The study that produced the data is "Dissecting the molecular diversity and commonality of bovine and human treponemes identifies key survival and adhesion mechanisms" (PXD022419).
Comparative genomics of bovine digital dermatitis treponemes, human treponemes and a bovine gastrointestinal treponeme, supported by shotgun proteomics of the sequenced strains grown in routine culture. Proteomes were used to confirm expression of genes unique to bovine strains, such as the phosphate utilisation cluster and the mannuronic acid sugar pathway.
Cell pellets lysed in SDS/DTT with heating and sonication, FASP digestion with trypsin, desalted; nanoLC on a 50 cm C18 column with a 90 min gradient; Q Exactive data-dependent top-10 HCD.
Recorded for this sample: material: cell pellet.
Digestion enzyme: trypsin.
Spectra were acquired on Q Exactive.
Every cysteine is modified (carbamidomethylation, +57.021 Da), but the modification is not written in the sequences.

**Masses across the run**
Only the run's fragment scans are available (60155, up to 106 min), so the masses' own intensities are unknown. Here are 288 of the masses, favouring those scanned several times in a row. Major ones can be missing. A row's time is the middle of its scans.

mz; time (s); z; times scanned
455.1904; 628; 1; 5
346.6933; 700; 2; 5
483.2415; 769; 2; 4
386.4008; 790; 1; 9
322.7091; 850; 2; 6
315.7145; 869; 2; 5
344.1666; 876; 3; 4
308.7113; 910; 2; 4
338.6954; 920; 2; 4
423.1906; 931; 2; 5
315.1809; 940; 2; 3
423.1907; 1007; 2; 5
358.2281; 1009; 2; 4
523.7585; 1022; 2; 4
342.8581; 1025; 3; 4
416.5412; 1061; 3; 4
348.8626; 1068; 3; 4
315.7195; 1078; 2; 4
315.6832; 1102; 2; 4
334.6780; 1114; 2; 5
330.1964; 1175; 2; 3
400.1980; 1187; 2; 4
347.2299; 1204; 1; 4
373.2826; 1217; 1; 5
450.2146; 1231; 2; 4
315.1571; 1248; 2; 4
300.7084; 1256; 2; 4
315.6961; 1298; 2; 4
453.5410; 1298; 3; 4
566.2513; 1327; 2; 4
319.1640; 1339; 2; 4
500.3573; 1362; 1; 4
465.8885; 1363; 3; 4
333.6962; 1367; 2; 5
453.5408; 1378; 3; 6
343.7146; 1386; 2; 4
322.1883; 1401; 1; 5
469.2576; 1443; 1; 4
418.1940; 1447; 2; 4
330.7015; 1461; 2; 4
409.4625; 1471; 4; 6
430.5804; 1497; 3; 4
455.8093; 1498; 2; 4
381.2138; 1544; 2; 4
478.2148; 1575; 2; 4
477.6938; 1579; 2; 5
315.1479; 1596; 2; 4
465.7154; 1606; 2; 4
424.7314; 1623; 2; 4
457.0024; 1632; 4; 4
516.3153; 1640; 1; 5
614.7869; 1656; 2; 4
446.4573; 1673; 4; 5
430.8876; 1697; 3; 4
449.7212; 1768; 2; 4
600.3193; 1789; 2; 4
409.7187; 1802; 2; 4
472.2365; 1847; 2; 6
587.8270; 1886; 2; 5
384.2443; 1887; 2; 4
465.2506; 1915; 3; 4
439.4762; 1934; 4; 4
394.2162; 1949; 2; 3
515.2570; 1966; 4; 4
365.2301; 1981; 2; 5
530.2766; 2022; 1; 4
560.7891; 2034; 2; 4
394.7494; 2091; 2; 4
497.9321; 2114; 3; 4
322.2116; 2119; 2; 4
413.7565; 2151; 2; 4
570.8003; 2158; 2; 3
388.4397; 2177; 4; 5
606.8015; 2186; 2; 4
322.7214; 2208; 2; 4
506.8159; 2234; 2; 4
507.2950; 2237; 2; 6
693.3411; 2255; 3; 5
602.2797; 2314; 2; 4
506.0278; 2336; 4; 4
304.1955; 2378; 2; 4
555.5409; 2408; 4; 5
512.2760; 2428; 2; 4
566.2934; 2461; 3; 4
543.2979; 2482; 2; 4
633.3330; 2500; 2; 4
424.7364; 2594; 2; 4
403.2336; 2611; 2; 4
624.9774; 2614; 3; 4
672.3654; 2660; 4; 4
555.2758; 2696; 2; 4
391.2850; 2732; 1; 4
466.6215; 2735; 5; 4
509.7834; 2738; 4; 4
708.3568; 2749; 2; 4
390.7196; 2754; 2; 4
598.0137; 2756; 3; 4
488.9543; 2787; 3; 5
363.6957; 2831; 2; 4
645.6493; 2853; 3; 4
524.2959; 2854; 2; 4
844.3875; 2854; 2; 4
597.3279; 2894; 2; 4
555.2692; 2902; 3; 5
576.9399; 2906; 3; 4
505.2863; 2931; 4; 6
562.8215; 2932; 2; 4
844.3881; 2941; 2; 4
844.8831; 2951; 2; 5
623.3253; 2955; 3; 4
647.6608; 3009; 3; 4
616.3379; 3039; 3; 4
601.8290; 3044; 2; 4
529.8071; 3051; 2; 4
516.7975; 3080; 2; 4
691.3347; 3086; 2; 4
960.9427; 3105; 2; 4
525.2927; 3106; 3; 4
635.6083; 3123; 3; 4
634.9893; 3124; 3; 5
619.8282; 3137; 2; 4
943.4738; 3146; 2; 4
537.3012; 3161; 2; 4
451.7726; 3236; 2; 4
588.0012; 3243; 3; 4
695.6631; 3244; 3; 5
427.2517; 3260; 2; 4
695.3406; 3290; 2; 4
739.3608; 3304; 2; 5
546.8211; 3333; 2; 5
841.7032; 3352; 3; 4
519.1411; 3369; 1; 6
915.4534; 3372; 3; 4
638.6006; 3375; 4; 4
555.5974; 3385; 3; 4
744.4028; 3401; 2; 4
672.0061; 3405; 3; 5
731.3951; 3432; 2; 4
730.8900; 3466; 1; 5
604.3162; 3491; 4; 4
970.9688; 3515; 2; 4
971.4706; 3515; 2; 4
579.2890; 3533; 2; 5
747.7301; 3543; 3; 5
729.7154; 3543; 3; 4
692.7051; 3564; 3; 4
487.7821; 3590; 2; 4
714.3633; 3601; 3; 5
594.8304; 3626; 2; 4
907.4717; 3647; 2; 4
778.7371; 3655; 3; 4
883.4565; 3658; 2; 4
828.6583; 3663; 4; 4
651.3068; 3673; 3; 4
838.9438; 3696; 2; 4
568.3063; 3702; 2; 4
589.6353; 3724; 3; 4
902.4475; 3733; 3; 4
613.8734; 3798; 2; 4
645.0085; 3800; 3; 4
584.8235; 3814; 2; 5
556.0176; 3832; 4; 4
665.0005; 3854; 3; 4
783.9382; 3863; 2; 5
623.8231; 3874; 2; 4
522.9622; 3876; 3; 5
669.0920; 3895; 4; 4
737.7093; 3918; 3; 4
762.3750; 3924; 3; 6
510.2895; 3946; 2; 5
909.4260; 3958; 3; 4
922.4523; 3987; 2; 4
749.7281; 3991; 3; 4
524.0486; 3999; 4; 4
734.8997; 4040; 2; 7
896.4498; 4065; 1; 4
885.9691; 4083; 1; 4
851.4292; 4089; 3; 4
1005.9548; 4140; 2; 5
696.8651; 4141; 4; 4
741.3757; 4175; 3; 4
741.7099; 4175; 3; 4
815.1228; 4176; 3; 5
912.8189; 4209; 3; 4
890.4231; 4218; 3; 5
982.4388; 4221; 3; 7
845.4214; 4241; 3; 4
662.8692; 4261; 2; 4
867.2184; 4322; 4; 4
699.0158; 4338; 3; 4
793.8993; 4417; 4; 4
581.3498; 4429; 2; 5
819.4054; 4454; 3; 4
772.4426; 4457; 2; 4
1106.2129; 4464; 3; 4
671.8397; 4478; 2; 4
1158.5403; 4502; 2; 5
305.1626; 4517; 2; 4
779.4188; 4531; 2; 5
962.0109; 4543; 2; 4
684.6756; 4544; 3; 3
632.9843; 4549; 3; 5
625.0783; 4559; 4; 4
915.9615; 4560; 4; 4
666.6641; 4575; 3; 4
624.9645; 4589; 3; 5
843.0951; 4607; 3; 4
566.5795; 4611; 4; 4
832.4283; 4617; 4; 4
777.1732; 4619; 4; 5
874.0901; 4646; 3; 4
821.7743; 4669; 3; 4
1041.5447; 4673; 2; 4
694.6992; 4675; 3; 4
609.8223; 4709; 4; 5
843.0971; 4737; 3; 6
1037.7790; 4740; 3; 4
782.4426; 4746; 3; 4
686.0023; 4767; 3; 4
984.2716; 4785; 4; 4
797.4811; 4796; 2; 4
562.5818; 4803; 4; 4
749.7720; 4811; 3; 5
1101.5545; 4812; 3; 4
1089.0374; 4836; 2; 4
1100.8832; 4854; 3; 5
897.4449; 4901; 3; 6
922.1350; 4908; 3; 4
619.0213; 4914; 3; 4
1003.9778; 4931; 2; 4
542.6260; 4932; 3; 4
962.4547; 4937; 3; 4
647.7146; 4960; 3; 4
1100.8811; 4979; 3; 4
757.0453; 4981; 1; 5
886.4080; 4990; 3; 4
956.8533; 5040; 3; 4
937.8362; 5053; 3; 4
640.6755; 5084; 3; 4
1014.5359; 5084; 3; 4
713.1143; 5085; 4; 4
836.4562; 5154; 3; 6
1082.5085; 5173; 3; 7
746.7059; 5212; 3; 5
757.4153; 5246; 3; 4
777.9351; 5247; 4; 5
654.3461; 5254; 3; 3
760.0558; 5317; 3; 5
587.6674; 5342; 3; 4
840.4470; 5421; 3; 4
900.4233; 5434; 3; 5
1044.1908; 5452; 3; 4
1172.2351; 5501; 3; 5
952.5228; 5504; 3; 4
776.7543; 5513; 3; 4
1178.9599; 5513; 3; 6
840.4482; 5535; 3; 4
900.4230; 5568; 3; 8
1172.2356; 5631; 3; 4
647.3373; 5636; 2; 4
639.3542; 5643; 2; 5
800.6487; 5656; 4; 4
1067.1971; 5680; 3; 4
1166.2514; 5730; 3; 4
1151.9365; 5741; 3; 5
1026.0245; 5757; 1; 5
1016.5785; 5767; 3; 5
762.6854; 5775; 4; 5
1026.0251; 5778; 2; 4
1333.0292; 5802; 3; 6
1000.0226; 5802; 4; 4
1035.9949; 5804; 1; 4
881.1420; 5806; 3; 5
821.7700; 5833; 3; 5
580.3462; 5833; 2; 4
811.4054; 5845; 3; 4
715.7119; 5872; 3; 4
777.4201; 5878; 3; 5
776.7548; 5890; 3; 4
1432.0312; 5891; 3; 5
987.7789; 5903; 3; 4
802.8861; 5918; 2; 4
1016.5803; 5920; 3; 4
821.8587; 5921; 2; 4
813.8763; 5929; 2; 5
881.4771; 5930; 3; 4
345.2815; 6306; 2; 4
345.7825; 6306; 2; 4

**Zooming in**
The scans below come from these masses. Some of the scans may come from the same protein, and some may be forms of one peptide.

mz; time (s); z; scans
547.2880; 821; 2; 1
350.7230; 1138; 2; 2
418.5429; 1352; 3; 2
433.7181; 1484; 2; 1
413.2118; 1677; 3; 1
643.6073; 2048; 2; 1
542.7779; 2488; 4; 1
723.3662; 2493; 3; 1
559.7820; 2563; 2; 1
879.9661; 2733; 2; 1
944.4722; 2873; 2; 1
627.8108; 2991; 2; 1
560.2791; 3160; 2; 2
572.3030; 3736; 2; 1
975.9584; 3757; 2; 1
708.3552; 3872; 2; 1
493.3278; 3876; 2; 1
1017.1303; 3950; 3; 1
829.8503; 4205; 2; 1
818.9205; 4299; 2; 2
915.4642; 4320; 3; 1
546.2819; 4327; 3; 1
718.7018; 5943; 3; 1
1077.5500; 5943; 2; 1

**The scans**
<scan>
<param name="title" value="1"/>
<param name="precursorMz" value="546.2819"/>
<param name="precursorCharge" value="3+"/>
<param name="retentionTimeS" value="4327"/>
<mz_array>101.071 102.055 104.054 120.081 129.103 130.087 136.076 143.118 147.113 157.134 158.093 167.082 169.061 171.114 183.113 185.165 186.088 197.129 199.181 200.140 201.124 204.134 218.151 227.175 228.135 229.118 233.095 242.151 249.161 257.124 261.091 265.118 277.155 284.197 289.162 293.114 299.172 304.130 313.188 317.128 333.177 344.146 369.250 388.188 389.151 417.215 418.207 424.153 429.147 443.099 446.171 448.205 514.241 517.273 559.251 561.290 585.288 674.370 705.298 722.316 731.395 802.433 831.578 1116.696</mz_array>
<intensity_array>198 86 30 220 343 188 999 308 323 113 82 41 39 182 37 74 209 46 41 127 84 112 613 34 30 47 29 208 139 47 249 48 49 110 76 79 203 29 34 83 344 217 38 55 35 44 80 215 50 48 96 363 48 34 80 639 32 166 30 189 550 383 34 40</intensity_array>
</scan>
Putative peptide: IGQMEYLAGLLDDAK, probability 99%
Source protein: Tryptophanase (tnaA, A0A0B7GVV4, Treponema phagedenis)
Assignments: 136.076: Imm-Y, 561.290: y5, 218.151: y2, 731.395: y7, 802.433: y8, 448.205: y4, 333.177: y3, 129.103: y1-H2O, 147.113: y1, 143.118: a2, 261.091: int. ME, 344.146: int. LDD, 424.153: int. MEY, 186.088: int. GQ, 242.151: int. LAG, 299.172: b3, 101.071: Imm-Q, 722.316: b6, 130.087: y1-NH3, 171.114: b2, 674.370: y6, 249.161: int. YL-CO, 200.140: y2-H2O, 284.197: int. GLL, 446.171: int. GQME, 102.055: Imm-E, 201.124: y2-NH3, 317.128: int. GQM, 158.093: int. GQ-CO, 559.251: b5, 293.114: int. EY, 277.155: int. YL, 265.118: int. EY-CO, 229.118: int. LD, 199.181: int. LL-CO, 389.151: int. QME, 227.175: int. LL, 705.298: b6-NH3, 104.054: Imm-M, 233.095: int. ME-CO

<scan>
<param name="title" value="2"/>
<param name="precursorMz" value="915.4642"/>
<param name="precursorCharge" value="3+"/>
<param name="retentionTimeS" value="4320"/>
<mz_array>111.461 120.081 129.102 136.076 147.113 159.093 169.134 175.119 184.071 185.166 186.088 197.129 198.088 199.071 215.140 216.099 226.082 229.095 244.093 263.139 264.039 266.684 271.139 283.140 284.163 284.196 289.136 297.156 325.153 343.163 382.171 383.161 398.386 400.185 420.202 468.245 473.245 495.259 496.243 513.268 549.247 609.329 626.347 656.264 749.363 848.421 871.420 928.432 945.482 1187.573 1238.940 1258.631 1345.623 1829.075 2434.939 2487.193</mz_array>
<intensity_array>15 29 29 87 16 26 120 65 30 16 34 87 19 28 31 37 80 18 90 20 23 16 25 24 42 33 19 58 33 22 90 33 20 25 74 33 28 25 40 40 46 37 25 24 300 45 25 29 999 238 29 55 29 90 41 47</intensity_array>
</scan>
Putative peptide: ENVGLIVMTITNNSAGGQPVSIENMR, probability 99%
Source protein: Tryptophanase (tnaA, A0A0B7GVV4, Treponema phagedenis)
Assignments: 945.482: y8, 749.363: y6, 1187.573: y11, 169.134: int. PV-CO, 382.171: b4-H2O, 244.093: b2, 197.129: int. PV, 226.082: b2-H2O, 420.202: y3, 175.119: y1, 1258.631: y12, 549.247: y4, 848.421: y7, 284.163: int. PVS, 513.268: b5, 496.243: b5-NH3, 216.099: a2, 609.329: b6-NH3, 186.088: int. GQ, 284.196: int. GLI, 383.161: b4-NH3, 325.153: b3-H2O, 215.140: int. TI, 473.245: y8++, 626.347: b6, 271.139: int. NVG, 400.185: b4, 495.259: b5-H2O, 283.140: int. GQP, 343.163: b3, 289.136: y2-NH3, 229.095: int. NN

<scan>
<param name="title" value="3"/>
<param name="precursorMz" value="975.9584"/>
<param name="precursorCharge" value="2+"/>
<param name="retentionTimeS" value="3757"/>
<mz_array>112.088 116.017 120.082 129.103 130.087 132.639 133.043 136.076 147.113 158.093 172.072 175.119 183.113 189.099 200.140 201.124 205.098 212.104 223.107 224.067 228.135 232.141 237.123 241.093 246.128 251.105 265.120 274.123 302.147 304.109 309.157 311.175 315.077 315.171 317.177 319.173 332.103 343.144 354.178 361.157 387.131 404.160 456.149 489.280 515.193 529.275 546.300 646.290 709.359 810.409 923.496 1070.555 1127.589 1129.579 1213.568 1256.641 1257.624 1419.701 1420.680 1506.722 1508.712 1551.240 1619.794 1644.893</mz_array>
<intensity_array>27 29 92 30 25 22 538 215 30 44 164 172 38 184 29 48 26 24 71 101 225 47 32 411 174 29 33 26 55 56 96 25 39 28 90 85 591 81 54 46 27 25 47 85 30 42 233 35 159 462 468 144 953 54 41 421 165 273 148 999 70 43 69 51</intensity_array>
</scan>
Putative peptide: GNCISYEGFITYGGLSGR, probability 99%
Source protein: Tryptophanase (tnaA, A0A0B7GVV4, Treponema phagedenis)
Assignments: 1506.722: y14, 1127.589: y11, 332.103: b3, 133.043: Imm-C(cam), 923.496: y9, 810.409: y8, 1256.641: y12, 1419.701: y13, 546.300: y6, 228.135: int. GGL, 136.076: Imm-Y, 246.128: int. CI-CO, 175.119: y1, 172.072: b2, 709.359: y7, 1070.555: y10, 120.082: Imm-F, 489.280: y5, 319.173: y3, 343.144: int. CIS-H2O, 223.107: int. SY-CO, 1619.794: y15, 304.109: a3, 302.147: y3-NH3, 201.124: int. IS, 232.141: y2, 361.157: int. CIS, 158.093: y1-NH3, 529.275: y6-NH3, 315.077: b3-NH3, 183.113: int. IS-H2O, 265.120: int. TY, 237.123: int. TY-CO, 515.193: b5-NH3, 251.105: int. SY, 112.088: Imm-R-NH3, 274.123: int. CI, 205.098: int. GF

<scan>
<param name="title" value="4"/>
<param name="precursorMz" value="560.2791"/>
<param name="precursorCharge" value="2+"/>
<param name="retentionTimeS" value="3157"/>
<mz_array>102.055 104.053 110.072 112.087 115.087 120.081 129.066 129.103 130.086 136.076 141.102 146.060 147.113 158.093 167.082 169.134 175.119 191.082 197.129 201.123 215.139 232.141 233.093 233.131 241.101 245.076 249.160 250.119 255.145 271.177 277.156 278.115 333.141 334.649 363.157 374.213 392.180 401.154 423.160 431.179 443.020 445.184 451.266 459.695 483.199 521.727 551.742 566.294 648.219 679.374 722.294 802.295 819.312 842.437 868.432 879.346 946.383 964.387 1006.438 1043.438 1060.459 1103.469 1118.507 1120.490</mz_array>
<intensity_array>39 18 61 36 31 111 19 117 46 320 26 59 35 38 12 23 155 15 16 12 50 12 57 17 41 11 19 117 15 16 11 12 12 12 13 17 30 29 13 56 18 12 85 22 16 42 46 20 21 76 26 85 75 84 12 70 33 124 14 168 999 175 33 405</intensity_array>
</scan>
Putative peptide: NYYLDYIR, probability 99%
Source protein: MptD family putative ECF transporter S component (FUT82_16980, A0A0B7GV95, Treponema phagedenis)
Assignments: 136.076: Imm-Y, 175.119: y1, 250.119: a2, 451.266: y3, 842.437: y6, 679.374: y5, 158.093: y1-NH3, 112.087: Imm-R-NH3, 392.180: int. YLD, 566.294: y4, 271.177: y2-NH3, 423.160: b3-H2O, 278.115: b2

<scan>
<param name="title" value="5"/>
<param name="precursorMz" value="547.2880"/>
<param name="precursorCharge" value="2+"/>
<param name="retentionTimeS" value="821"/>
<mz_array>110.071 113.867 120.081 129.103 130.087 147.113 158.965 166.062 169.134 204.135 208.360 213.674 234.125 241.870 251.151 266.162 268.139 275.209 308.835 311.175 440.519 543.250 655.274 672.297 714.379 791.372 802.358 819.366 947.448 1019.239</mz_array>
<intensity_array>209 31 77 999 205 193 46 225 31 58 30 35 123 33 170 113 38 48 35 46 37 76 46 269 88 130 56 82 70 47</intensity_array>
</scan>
Putative peptide: QREEEFKK, probability 98%
Source protein: Tryptophanase (tnaA, A0A0B7GVV4, Treponema phagedenis)
Assignments: 129.103: y1-H2O, 672.297: b5, 130.087: y1-NH3, 147.113: y1, 791.372: a6, 819.366: b6, 120.081: Imm-F, 543.250: b4, 275.209: y2, 655.274: b5-NH3, 268.139: b2-NH3

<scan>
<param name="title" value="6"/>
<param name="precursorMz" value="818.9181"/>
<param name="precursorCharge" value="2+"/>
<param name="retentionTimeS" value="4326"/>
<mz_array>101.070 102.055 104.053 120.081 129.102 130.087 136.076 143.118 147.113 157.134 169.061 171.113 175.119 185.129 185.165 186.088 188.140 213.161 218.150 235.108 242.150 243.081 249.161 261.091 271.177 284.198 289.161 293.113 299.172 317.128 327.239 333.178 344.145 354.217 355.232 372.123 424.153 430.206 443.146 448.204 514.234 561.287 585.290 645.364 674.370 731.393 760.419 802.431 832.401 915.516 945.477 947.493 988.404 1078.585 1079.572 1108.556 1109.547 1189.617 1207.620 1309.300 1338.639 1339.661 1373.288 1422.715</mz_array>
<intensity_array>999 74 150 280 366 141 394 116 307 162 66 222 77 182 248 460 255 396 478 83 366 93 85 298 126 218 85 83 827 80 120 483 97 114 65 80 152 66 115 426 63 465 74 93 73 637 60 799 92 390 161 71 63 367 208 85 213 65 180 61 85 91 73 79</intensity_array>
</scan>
The same neutral mass as scan 1, at another charge and at about the same time. Shared peaks include scan 1's y1, y2, y3, y4, y5, y6, y7 and y8.
Putative peptide: IGQMEYLAGLLDDAK, probability 99%
Source protein: Tryptophanase (tnaA, A0A0B7GVV4, Treponema phagedenis)
Assignments: 101.070: Imm-Q, 299.172: b3, 802.431: y8, 731.393: y7, 333.178: y3, 218.150: y2, 561.287: y5, 186.088: int. GQ, 448.204: y4, 136.076: Imm-Y, 915.516: y9, 1078.585: y10, 129.102: y1-H2O, 242.150: int. LAG, 147.113: y1, 261.091: int. ME, 171.113: b2, 284.198: int. GLL, 185.129: int. LA, 1207.620: y11, 157.134: int. LA-CO, 424.153: int. MEY, 104.053: Imm-M, 130.087: y1-NH3, 271.177: a3, 143.118: a2, 344.145: int. LDD, 243.081: int. ME-H2O, 293.113: int. EY, 317.128: int. GQM, 102.055: Imm-E, 674.370: y6, 430.206: b4, 355.232: int. LAGL, 1189.617: b11

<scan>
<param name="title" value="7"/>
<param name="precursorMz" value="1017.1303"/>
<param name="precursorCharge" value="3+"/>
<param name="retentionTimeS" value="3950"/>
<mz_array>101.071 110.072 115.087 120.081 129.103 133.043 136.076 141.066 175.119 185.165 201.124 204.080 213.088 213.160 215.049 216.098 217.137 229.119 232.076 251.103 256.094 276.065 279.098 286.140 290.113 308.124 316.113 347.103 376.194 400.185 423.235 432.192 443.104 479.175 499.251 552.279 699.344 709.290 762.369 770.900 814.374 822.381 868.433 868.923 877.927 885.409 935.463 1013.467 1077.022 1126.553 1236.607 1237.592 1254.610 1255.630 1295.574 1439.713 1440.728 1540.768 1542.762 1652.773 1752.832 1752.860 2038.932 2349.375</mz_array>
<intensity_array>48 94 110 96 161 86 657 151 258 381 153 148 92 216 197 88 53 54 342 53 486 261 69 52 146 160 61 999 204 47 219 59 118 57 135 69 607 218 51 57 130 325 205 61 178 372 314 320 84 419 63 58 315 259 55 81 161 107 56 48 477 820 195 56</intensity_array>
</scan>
Putative peptide: ACDIGSYMLGNDPDTGKQLQADFEFTR, probability 99%
Source protein: Tryptophanase (tnaA, A0A0B7GVV4, Treponema phagedenis)
Assignments: 347.103: b3, 1752.860: y15, 136.076: Imm-Y, 699.344: y5, 1126.553: y9, 885.409: y7, 232.076: b2, 1013.467: y8, 1254.610: y10, 276.065: int. CD, 175.119: y1, 423.235: y3, 2038.932: y18, 308.124: int. GSY, 201.124: int. DI-CO, 204.080: a2, 290.113: int. GSY-H2O, 499.251: int. PDTGK, 814.374: y6, 1540.768: y13, 120.081: Imm-F, 213.088: int. DP, 133.043: Imm-C(cam), 1439.713: y12, 552.279: y4, 1236.607: y10-H2O, 1237.592: y10-NH3, 770.900: y13++, 229.119: int. DI, 251.103: int. SY, 286.140: int. DIG, 762.369: y13-NH3++, 101.071: Imm-Q, 400.185: int. LGND

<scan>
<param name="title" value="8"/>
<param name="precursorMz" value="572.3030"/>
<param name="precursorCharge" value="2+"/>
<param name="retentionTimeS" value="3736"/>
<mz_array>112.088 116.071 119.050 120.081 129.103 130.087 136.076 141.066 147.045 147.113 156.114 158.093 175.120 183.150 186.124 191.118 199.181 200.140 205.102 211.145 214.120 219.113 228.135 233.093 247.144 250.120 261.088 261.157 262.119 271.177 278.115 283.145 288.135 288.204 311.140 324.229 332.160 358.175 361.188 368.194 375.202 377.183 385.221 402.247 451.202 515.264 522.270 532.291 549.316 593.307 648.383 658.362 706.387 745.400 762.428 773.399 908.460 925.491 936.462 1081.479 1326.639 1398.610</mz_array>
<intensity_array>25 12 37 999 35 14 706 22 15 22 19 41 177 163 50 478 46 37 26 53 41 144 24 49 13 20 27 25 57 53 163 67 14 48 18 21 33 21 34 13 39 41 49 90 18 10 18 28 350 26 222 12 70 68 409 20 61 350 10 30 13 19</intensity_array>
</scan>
Putative peptide: AFYNVFNLR, probability 99%
Source protein: Tryptophanase (tnaA, A0A0B7GVV4, Treponema phagedenis)
Assignments: 120.081: Imm-F, 136.076: Imm-Y, 191.118: a2, 762.428: y6, 549.316: y4, 925.491: y7, 648.383: y5, 175.120: y1, 278.115: int. YN, 219.113: b2, 402.247: y3, 745.400: y6-NH3, 283.145: int. FY-CO, 908.460: y7-NH3, 262.119: int. FN, 271.177: y2-NH3, 186.124: int. NV-CO, 385.221: y3-NH3, 288.204: y2, 377.183: int. YNV, 158.093: y1-NH3, 214.120: int. NV, 200.140: int. NL-CO, 361.188: int. NVF, 532.291: y4-NH3, 112.088: Imm-R-NH3, 228.135: int. NL, 250.120: int. YN-CO, 311.140: int. FY, 247.144: int. VF
Probable co-eluting peptide: LLPILAFNNK/2 at m/z 571.85, with 147.113: y1, 261.157: y2, 324.229: b3, 375.202: y3, 522.270: y4, 593.307: y5, 706.387: y6

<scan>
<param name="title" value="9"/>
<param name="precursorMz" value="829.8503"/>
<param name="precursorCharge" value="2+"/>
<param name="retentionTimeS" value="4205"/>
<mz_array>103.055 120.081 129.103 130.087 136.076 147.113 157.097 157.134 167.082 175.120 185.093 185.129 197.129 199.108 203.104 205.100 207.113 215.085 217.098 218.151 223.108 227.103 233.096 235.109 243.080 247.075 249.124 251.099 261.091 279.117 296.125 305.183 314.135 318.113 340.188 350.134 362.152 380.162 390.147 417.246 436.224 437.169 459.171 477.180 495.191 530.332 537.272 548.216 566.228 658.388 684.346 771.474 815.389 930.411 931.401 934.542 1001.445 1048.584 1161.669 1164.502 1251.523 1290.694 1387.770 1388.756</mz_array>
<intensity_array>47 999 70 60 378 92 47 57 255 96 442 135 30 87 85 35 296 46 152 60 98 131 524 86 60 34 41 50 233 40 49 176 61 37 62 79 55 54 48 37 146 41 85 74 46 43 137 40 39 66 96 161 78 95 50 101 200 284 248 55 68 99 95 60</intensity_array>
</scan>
Putative peptide: EMFSYADMFTMSAK, probability 99%
Source protein: Tryptophanase (tnaA, A0A0B7GVV4, Treponema phagedenis)
Assignments: 120.081: Imm-F, 233.096: a2, 136.076: Imm-Y, 207.113: int. FS-CO, 261.091: b2, 1001.445: y9, 305.183: y3, 217.098: int. FS-H2O, 436.224: y4, 537.272: y5, 684.346: y6, 930.411: y8, 147.113: y1, 235.109: int. FS, 350.134: int. YAD, 815.389: y7, 477.180: b4-H2O, 129.103: y1-H2O, 243.080: b2-H2O, 130.087: y1-NH3, 218.151: y2, 1164.502: y10, 380.162: a3, 390.147: b3-H2O, 495.191: b4, 249.124: int. FT, 437.169: int. SYAD, 279.117: int. MF, 318.113: int. ADM, 247.075: int. DM
Probable co-eluting peptide: IASPELNYLQLLER/2 at m/z 829.96, with 175.120: y1, 185.129: b2, 417.246: y3, 530.332: y4, 658.388: y5, 771.474: y6, 934.542: y7, 1048.584: y8, 1161.669: y9, 1387.770: y11

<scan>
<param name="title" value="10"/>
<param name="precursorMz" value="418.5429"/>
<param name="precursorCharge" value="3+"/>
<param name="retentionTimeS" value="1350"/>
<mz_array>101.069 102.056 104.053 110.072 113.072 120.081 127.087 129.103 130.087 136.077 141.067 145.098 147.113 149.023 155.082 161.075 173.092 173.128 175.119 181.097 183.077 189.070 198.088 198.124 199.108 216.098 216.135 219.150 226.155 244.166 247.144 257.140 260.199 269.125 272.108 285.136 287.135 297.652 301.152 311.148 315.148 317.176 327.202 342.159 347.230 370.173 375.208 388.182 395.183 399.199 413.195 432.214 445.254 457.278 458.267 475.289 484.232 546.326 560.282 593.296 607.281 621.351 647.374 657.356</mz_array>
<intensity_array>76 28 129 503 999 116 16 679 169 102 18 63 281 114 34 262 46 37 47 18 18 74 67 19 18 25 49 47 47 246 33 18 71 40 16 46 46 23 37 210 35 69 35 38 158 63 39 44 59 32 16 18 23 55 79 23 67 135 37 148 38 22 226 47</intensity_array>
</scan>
Putative peptide: HFQAHLEPM[Oxidation]K, probability 85% or HFQAHLEM[Oxidation]PK, probability 15%
These differ by one swap of neighbours.
Source protein: Tryptophanase (tnaA, A0A0B7GVV4, Treponema phagedenis)
Assignments (best match): 129.103: y1-H2O, 110.072: Imm-H, 147.113: y1, 311.148: b5++, 130.087: y1-NH3, 104.053: Imm-M, 120.081: Imm-F, 484.232: b4, 395.183: b3-H2O, 285.136: b2, 327.202: y3-CH4SO, 102.056: Imm-E, 432.214: b7++, 257.140: a2, 413.195: b3
Probable co-eluting peptide: GMTAQSLK/2 at m/z 418.22, with 189.070: b2, 260.199: y2, 347.230: y3, 475.289: y4, 546.326: y5, 647.374: y6

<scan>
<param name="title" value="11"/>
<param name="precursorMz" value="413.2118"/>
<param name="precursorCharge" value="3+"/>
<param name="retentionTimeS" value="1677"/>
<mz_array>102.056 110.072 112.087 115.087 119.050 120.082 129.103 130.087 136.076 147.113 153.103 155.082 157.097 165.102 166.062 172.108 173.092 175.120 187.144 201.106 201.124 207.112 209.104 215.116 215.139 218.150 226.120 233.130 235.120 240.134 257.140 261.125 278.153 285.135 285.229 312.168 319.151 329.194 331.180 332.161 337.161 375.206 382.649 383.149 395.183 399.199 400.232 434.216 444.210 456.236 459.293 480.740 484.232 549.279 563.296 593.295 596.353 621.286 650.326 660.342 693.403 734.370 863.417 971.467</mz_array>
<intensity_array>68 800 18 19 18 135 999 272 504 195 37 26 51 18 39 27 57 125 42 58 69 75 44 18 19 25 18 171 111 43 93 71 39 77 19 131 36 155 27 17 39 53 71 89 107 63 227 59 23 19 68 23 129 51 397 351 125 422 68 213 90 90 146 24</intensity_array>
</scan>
Compared with scan 10, the neutral mass is about 15.99 Da lighter. The peaks in common include that scan's b2, b4 and y1.
Putative peptide: HFQAHLEPMK, probability 99%
Source protein: Tryptophanase (tnaA, A0A0B7GVV4, Treponema phagedenis)
Assignments: 129.103: y1-H2O, 110.072: Imm-H, 621.286: b5, 593.295: a5, 130.087: y1-NH3, 147.113: y1, 863.417: b7, 120.082: Imm-F, 484.232: b4, 395.183: b3-H2O, 257.140: a2, 734.370: b6, 285.135: b2, 261.125: y2-NH3, 102.056: Imm-E, 375.206: y3, 278.153: y2, 337.161: int. QAH, 480.740: b8++, 456.236: a4
Probable co-eluting peptide: YPYAPGR/2 at m/z 412.21, with 175.120: y1, 329.194: y3, 400.232: y4, 563.296: y5, 660.342: y6

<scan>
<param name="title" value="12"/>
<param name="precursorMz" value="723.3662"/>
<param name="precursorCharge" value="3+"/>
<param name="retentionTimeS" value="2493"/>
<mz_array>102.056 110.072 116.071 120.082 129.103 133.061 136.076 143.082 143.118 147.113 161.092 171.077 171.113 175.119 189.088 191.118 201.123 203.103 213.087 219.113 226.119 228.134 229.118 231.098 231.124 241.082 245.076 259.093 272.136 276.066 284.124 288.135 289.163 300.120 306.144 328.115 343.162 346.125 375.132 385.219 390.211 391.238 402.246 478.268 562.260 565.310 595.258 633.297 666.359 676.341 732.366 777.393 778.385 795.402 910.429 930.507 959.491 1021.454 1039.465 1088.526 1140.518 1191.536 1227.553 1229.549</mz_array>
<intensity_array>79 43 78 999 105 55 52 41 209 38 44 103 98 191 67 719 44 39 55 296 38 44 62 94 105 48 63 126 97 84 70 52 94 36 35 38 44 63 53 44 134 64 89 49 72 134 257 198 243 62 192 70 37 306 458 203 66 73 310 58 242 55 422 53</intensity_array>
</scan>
Putative peptide: AVDCVVEEAKHPQVQSPFK, probability 90%
Source protein: Tryptophanase (tnaA, A0A0B7GVV4, Treponema phagedenis)
Assignments: 120.082: Imm-F, 143.118: a2, 930.507: y8, 129.103: y1-H2O, 231.124: y4-NH3++, 171.113: b2, 102.056: Imm-E, 391.238: y3, 375.132: int. VDC, 478.268: y4, 110.072: Imm-H, 147.113: y1
Probable co-eluting peptide: AFSTEDETYLNR/2 at m/z 723.33, with 175.119: y1, 219.113: b2, 289.163: y2, 306.144: b3, 402.246: y3, 565.310: y4, 666.359: y5, 795.402: y6, 910.429: y7, 1140.518: y9, 1227.553: y10

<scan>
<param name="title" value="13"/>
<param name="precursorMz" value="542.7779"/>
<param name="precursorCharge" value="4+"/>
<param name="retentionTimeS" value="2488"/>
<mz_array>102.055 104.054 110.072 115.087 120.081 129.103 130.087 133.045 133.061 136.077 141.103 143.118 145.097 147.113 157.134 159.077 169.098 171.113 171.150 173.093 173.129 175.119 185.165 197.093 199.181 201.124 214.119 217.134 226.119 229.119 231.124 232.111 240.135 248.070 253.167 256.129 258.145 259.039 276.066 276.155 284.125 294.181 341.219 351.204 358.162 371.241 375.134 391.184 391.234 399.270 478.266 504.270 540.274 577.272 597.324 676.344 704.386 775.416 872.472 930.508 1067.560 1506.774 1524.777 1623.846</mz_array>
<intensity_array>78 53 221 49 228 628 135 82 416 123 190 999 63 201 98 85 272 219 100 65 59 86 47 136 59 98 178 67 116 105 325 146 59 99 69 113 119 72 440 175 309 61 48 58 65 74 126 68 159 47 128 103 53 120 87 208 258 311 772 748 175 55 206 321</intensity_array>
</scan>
Same neutral mass as scan 12, at another charge and at about the same time. The peaks in common include scan 12's b2, y1, y3, y4 and y8.
Putative peptide: AVDCVVEEAKHPQVQSPFK, probability 99%
Source protein: Tryptophanase (tnaA, A0A0B7GVV4, Treponema phagedenis)
Assignments: 143.118: a2, 930.508: y8, 129.103: y1-H2O, 231.124: y4-NH3++, 1623.846: y14, 120.081: Imm-F, 110.072: Imm-H, 171.113: b2, 1524.777: y13, 147.113: y1, 1067.560: y9, 391.234: y3, 130.087: y1-NH3, 478.266: y4, 375.134: int. VDC, 258.145: a3, 133.045: Imm-C(cam), 102.055: Imm-E, 358.162: int. VEE, 294.181: y2, 1506.774: y13-H2O, 540.274: int. PQVQS
Probable co-eluting peptide: VNPASIIDEK/2 at m/z 543.30, with 214.119: b2, 276.155: y2, 391.184: y3, 504.270: y4, 704.386: y6, 775.416: y7, 872.472: y8

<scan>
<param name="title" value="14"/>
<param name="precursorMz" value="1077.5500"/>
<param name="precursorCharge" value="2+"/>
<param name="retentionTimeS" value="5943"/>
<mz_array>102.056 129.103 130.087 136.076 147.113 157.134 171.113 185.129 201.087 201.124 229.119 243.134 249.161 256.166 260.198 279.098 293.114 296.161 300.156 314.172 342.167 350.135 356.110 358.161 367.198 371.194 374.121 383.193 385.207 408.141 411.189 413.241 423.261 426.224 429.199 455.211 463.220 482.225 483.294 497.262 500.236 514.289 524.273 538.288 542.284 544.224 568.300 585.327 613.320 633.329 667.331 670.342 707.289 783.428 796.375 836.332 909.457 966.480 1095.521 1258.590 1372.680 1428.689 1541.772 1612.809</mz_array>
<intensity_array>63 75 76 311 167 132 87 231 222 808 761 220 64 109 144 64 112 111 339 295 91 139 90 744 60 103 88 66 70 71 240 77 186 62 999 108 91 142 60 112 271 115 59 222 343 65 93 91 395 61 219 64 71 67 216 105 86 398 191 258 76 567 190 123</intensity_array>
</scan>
Putative peptide: DLEALAIGLYEGLEEDYLK, probability 99%
Source protein: Tryptophanase (tnaA, A0A0B7GVV4, Treponema phagedenis)
Assignments: 429.199: b4, 201.124: a2, 229.119: b2, 358.161: b3, 1428.689: y12, 966.480: y8, 613.320: b6, 542.284: b5, 300.156: int. EGL, 136.076: Imm-Y, 314.172: int. LEA, 1258.590: y10, 411.189: b4-H2O, 185.129: int. AL, 538.288: y4, 201.087: int. EA, 243.134: int. LE, 667.331: y5, 796.375: y6, 1095.521: y9, 1541.772: y13, 423.261: y3, 147.113: y1, 260.198: y2, 350.135: int. YEG, 157.134: int. AL-CO, 1612.809: y14, 514.289: a5, 293.114: int. YE, 296.161: int. LEA-H2O, 256.166: int. ALA, 463.220: int. GLYE, 585.327: a6, 356.110: int. EED-H2O, 374.121: int. EED, 171.113: int. IG, 909.457: y7, 130.087: y1-NH3, 129.103: y1-H2O, 408.141: int. EDY, 385.207: int. EALA, 783.428: b8, 279.098: int. DY, 102.056: Imm-E, 524.273: b5-H2O

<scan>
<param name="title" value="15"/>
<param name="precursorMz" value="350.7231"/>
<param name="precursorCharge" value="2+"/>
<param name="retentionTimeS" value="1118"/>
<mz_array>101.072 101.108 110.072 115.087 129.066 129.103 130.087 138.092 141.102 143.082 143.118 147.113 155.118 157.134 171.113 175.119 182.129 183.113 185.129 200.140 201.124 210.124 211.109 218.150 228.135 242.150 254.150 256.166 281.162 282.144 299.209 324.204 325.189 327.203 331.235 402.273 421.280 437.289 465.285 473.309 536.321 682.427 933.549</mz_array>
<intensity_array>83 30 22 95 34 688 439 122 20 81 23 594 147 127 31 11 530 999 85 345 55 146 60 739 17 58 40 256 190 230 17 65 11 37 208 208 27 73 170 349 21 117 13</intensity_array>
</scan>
Putative peptide: QVAAIAK, probability 99%
Source protein: Tryptophanase (tnaA, A0A0B7GVV4, Treponema phagedenis)
Assignments: 218.150: y2, 129.103: y1-H2O, 147.113: y1, 130.087: y1-NH3, 473.309: y5, 200.140: a2, 256.166: int. AAI, 282.144: b3-NH3, 402.273: y4, 331.235: y3, 281.162: b3-H2O, 465.285: b5-H2O, 210.124: b2-H2O, 157.134: int. AI-CO, 115.087: int. AA-CO, 185.129: int. AI, 101.072: a1, 143.082: int. AA, 211.109: b2-NH3, 242.150: int. VAA, 201.124: y2-NH3, 327.203: int. AAIA, 171.113: int. VA, 101.108: Imm-K, 143.118: int. VA-CO, 536.321: b6-H2O, 228.135: b2

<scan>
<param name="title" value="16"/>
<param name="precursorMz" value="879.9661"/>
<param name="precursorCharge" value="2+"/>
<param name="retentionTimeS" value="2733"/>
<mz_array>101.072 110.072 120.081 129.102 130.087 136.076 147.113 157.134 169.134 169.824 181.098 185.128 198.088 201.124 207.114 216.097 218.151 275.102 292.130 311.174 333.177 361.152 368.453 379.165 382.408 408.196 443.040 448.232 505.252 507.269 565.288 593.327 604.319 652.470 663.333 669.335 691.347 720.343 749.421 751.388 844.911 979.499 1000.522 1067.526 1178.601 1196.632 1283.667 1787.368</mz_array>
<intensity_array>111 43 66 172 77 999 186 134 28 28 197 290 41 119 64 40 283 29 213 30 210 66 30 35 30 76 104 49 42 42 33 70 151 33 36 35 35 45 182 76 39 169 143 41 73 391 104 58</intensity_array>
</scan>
Putative peptide: IAYQSPVGGHGVFIDAK, probability 99%
Source protein: Tryptophanase (tnaA, A0A0B7GVV4, Treponema phagedenis)
Assignments: 136.076: Imm-Y, 1196.632: y12, 185.128: b2, 218.151: y2, 292.130: int. YQ, 333.177: y3, 147.113: y1, 749.421: y7, 129.102: y1-H2O, 1000.522: y10, 157.134: a2, 201.124: y2-NH3, 101.072: Imm-Q, 1283.667: y13, 130.087: y1-NH3, 593.327: y5, 120.081: Imm-F, 448.232: int. PVGGH, 110.072: Imm-H, 505.252: int. PVGGHG, 198.088: int. QS-H2O, 1067.526: b11, 216.097: int. QS, 311.174: int. PVGG

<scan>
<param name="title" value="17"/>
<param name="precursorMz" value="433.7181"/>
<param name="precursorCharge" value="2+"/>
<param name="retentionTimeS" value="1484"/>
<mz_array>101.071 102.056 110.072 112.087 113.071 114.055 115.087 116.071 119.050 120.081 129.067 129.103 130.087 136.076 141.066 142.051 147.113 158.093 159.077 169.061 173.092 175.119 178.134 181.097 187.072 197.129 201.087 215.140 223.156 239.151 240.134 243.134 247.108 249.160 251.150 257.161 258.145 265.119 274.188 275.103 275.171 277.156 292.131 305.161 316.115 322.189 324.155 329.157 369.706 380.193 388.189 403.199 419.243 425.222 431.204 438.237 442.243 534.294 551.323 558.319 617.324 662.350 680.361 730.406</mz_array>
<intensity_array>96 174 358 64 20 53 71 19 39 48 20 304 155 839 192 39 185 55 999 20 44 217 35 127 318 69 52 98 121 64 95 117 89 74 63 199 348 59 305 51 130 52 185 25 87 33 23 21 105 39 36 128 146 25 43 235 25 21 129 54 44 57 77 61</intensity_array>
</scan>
Putative peptide: DAELYQK, probability 99%
Source protein: Tryptophanase (tnaA, A0A0B7GVV4, Treponema phagedenis)
Assignments: 159.077: a2, 136.076: Imm-Y, 258.145: y2-NH3, 187.072: b2, 129.103: y1-H2O, 438.237: y3, 257.161: y2-H2O, 147.113: y1, 292.131: int. YQ, 102.056: Imm-E, 130.087: y1-NH3, 275.171: y2, 551.323: y4, 243.134: int. EL, 215.140: int. EL-CO, 101.071: Imm-Q, 316.115: b3, 680.361: y5, 249.160: int. LY-CO, 662.350: y5-H2O, 201.087: int. AE, 277.156: int. LY, 173.092: int. AE-CO, 534.294: y4-NH3, 169.061: b2-H2O

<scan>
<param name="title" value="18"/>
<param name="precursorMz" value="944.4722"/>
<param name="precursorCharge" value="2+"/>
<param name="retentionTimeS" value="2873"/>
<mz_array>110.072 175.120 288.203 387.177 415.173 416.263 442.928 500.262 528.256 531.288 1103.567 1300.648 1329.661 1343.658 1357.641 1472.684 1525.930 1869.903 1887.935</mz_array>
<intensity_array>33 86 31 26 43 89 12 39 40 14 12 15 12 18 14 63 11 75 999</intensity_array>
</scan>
Putative peptide: unidentified

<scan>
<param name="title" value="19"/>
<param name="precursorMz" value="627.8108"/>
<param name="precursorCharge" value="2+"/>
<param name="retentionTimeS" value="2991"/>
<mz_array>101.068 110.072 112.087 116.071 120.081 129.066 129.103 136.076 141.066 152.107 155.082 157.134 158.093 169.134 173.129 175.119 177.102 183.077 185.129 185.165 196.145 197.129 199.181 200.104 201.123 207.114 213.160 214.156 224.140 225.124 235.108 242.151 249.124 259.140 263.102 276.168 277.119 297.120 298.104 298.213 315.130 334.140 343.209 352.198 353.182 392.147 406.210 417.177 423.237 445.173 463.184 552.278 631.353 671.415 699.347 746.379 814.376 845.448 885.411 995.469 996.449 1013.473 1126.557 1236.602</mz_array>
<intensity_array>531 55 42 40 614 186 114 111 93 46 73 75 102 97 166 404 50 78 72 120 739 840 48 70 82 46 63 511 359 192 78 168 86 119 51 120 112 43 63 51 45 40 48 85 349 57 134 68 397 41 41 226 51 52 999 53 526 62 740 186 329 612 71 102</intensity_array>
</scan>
Against scan 7, the neutral mass is about 1794.76 Da lighter. The peaks in common include scan 7's y1, y3, y4, y5, y6, y7, y8 and y9.
Putative peptide: QLQADFEFTR, probability 99%
Source protein: Tryptophanase (tnaA, A0A0B7GVV4, Treponema phagedenis)
Assignments: 699.347: y5, 885.411: y7, 120.081: Imm-F, 1013.473: y8, 814.376: y6, 214.156: a2, 175.119: y1, 423.237: y3, 224.140: b2-H2O, 353.182: b3-NH3, 996.449: y8-NH3, 552.278: y4, 225.124: b2-NH3, 995.469: y8-H2O, 242.151: b2, 406.210: y3-NH3, 276.168: y2, 259.140: y2-NH3, 277.119: int. FE, 158.093: y1-NH3, 249.124: int. FT, 352.198: b3-H2O, 235.108: int. DF-CO, 1126.557: y9, 200.104: int. QA, 392.147: int. DFE, 263.102: int. DF, 315.130: int. QAD, 112.087: Imm-R-NH3, 463.184: int. ADFE, 334.140: int. ADF

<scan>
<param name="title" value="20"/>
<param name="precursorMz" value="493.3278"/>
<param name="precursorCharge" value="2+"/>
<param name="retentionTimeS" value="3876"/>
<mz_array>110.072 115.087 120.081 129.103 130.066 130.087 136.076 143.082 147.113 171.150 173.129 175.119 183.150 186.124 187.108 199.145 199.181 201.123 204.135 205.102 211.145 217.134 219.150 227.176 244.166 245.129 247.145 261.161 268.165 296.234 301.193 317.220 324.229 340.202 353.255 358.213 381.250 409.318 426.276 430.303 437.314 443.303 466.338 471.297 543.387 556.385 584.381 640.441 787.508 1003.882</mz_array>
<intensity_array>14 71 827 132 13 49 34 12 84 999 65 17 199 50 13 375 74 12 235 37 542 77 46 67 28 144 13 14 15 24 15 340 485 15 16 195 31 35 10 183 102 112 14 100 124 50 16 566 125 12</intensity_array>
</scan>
Putative peptide: VVFPLILGK, probability 99%
Source protein: Tryptophanase (tnaA, A0A0B7GVV4, Treponema phagedenis)
Assignments: 171.150: a2, 120.081: Imm-F, 640.441: y6, 211.145: int. PL, 324.229: int. PLI, 199.145: b2, 317.220: y3, 204.135: y2, 183.150: int. PL-CO, 358.213: int. FPL, 430.303: y4, 245.129: int. FP, 129.103: y1-H2O, 787.508: y7, 543.387: y5, 437.314: int. PLIL, 471.297: int. FPLI, 147.113: y1, 217.134: int. FP-CO, 199.181: int. LI-CO, 227.176: int. LI, 186.124: y2-H2O, 130.087: y1-NH3, 219.150: int. VF-CO, 187.108: y2-NH3, 247.145: int. VF

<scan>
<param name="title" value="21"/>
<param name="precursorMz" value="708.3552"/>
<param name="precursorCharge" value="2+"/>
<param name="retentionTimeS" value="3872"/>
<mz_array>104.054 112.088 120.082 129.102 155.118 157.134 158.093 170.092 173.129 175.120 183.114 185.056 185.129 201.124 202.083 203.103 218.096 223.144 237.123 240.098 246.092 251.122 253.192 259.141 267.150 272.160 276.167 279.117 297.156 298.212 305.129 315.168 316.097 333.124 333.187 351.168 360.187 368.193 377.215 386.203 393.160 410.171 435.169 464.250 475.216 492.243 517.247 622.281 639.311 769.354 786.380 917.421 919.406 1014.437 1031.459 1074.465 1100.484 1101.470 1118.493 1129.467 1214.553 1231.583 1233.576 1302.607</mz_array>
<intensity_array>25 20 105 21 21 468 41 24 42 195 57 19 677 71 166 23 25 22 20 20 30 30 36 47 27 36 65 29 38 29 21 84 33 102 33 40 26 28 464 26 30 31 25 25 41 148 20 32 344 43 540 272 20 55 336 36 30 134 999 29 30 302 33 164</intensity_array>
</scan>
Putative peptide: IAISNMFFDTTR, probability 99%
Source protein: Tryptophanase (tnaA, A0A0B7GVV4, Treponema phagedenis)
Assignments: 1118.493: y9, 185.129: b2, 786.380: y6, 157.134: a2, 377.215: y3, 639.311: y5, 1031.459: y8, 1231.583: y10, 917.421: y7, 175.120: y1, 202.083: int. SN, 1302.607: y11, 492.243: y4, 1101.470: y9-NH3, 120.082: Imm-F, 333.124: int. SNM, 315.168: int. ISN, 201.124: int. IS, 276.167: y2, 183.114: int. IS-H2O, 1014.437: y8-NH3, 259.141: y2-NH3, 769.354: y6-NH3, 173.129: int. IS-CO, 475.216: y4-NH3, 158.093: y1-NH3, 297.156: int. ISN-H2O, 272.160: int. AIS, 622.281: y5-NH3, 410.171: int. FFD, 246.092: int. NM, 393.160: int. NMF, 251.122: int. MF-CO, 1214.553: y10-NH3, 1100.484: y9-H2O, 279.117: int. MF, 298.212: b3, 386.203: int. AISN, 360.187: y3-NH3, 104.054: Imm-M, 218.096: int. NM-CO, 203.103: int. TT, 112.088: Imm-R-NH3

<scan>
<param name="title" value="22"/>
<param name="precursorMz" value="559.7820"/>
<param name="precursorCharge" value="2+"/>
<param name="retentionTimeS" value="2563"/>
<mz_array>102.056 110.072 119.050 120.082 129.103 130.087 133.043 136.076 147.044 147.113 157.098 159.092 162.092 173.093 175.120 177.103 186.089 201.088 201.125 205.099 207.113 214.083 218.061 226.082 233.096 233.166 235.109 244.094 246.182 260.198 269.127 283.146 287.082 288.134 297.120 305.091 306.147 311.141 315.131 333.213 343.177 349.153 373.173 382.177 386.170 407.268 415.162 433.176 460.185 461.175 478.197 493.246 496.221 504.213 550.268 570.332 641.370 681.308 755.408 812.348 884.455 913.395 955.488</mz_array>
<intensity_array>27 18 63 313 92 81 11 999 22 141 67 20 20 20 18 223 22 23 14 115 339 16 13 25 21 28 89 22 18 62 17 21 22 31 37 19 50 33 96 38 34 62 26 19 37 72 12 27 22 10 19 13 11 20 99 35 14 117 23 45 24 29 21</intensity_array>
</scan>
Putative peptide: YAENAYFIK, probability 99%
Source protein: Tryptophanase (tnaA, A0A0B7GVV4, Treponema phagedenis)
Assignments: 136.076: Imm-Y, 207.113: a2, 120.082: Imm-F, 147.113: y1, 315.131: int. AEN, 129.103: y1-H2O, 235.109: b2, 130.087: y1-NH3, 407.268: y3, 260.198: y2, 349.153: int. NAY, 297.120: int. AEN-H2O, 386.170: int. AENA, 570.332: y4, 311.141: int. YF, 102.056: Imm-E, 226.082: int. EN-H2O, 884.455: y7, 201.088: int. AE, 755.408: y6, 186.089: int. NA, 460.185: b4-H2O, 244.094: int. EN, 955.488: y8, 283.146: int. YF-CO, 173.093: int. AE-CO, 382.177: int. AYF, 478.197: b4, 641.370: y5, 496.221: int. NAYF
Probable co-eluting peptide: GFTMMGCSVK/2 at m/z 559.25, with 205.099: b2, 246.182: y2, 306.147: b3, 333.213: y3, 493.246: y4, 550.268: y5, 681.308: y6, 812.348: y7, 913.395: y8

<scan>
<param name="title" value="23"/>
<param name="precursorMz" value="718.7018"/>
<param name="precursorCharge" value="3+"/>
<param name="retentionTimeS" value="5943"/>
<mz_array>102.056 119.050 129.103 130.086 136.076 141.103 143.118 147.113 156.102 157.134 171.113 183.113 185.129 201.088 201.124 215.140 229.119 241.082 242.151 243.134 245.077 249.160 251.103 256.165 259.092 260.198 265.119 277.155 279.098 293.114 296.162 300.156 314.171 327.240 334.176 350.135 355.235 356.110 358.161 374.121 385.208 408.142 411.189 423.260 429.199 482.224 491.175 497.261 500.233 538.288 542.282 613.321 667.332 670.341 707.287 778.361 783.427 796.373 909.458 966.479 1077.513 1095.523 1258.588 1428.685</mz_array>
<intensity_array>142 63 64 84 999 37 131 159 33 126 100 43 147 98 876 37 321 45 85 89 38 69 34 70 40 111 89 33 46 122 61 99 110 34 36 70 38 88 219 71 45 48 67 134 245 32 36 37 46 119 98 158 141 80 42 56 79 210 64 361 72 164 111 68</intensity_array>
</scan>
The same neutral mass as scan 14, at another charge and at about the same time. The peaks in common include scan 14's y4, y5, y6, y7, y8, y9, y10 and y12.
Putative peptide: DLEALAIGLYEGLEEDYLK, probability 99%
Source protein: Tryptophanase (tnaA, A0A0B7GVV4, Treponema phagedenis)
Assignments: 136.076: Imm-Y, 201.124: a2, 966.479: y8, 229.119: b2, 429.199: b4, 358.161: b3, 796.373: y6, 1095.523: y9, 147.113: y1, 613.321: b6, 185.129: int. AL, 102.056: Imm-E, 667.332: y5, 423.260: y3, 143.118: int. IG-CO, 157.134: int. AL-CO, 293.114: int. YE, 538.288: y4, 260.198: y2, 1258.588: y10, 314.171: int. LEA, 171.113: int. IG, 300.156: int. EGL, 201.088: int. EA, 542.282: b5, 243.134: int. LE, 265.119: int. YE-CO, 356.110: int. EED-H2O, 242.151: int. AIG, 130.086: y1-NH3, 783.427: b8, 1077.513: y9-H2O, 374.121: int. EED, 350.135: int. YEG, 256.165: int. ALA, 249.160: int. LY-CO, 1428.685: y12, 411.189: b4-H2O, 909.458: y7, 129.103: y1-H2O, 296.162: int. LEA-H2O, 778.361: y6-H2O, 408.142: int. EDY, 279.098: int. DY, 241.082: int. EE-H2O, 385.208: int. EALA, 259.092: int. EE, 355.235: int. LAIG, 245.077: int. ED, 215.140: int. LE-CO, 334.176: int. GLY, 251.103: int. DY-CO, 277.155: int. LY

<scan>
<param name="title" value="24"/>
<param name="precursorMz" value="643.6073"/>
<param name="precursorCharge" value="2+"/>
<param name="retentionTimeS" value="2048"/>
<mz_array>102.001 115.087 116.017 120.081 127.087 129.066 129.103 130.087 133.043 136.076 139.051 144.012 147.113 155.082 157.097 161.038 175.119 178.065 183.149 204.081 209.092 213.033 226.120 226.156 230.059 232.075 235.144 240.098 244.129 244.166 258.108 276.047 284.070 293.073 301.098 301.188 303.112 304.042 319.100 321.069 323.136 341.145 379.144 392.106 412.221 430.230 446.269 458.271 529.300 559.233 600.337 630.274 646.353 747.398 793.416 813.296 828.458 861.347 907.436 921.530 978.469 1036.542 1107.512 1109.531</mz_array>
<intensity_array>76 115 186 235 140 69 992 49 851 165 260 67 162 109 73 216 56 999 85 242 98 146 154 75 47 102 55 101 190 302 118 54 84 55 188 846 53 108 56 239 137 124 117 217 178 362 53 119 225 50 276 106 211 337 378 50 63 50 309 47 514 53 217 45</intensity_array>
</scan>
Putative peptide: unidentified
Some peaks fit a peptide that may have been co-isolated: CCAADDKEACFAVEGPK/3 at m/z 643.27, with 147.113: y1, 244.166: y2, 301.188: y3, 321.069: b2, 392.106: b3, 430.230: y4, 529.300: y5, 600.337: y6, 907.436: y8, 978.469: y9, 1107.512: y10

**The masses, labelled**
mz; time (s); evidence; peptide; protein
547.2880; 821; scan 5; QREEEFKK; tnaA
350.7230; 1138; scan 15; QVAAIAK; tnaA
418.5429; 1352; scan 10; HFQAHLEPM[Oxidation]K; tnaA
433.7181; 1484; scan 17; DAELYQK; tnaA
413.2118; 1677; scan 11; HFQAHLEPMK; tnaA
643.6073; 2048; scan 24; unknown; -
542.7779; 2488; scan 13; AVDCVVEEAKHPQVQSPFK; tnaA
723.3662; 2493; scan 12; AVDCVVEEAKHPQVQSPFK; tnaA
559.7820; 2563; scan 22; YAENAYFIK; tnaA
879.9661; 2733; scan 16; IAYQSPVGGHGVFIDAK; tnaA
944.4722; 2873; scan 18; unknown; -
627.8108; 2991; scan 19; QLQADFEFTR; tnaA
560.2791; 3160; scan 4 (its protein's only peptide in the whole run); NYYLDYIR; MptD family putative ECF transporter S component (A0A0B7GV95) (rests on one peptide)
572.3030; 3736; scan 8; AFYNVFNLR; tnaA
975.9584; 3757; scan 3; GNCISYEGFITYGGLSGR; tnaA
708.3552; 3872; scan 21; IAISNMFFDTTR; tnaA
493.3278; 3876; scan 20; VVFPLILGK; tnaA
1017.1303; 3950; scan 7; ACDIGSYMLGNDPDTGKQLQADFEFTR; tnaA
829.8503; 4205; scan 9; EMFSYADMFTMSAK; tnaA
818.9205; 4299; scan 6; IGQMEYLAGLLDDAK; tnaA
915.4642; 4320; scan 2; ENVGLIVMTITNNSAGGQPVSIENMR; tnaA
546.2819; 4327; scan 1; IGQMEYLAGLLDDAK; tnaA
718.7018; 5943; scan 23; DLEALAIGLYEGLEEDYLK; tnaA
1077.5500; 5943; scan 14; DLEALAIGLYEGLEEDYLK; tnaA

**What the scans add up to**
- Scans 1, 2, 3, 5, 6, 7, 8, 9, 10, 11, 12, 13, 14, 15, 16, 17, 19, 20, 21, 22 and 23: 17 peptides of Tryptophanase (tnaA, A0A0B7GVV4, Treponema phagedenis). These scans cover residues 32-40, 106-114, 117-128, 138-156, 174-206, 219-235, 244-257, 273-279, 282-318, 321-352, 380-406 and 450-459 of its 459 residues.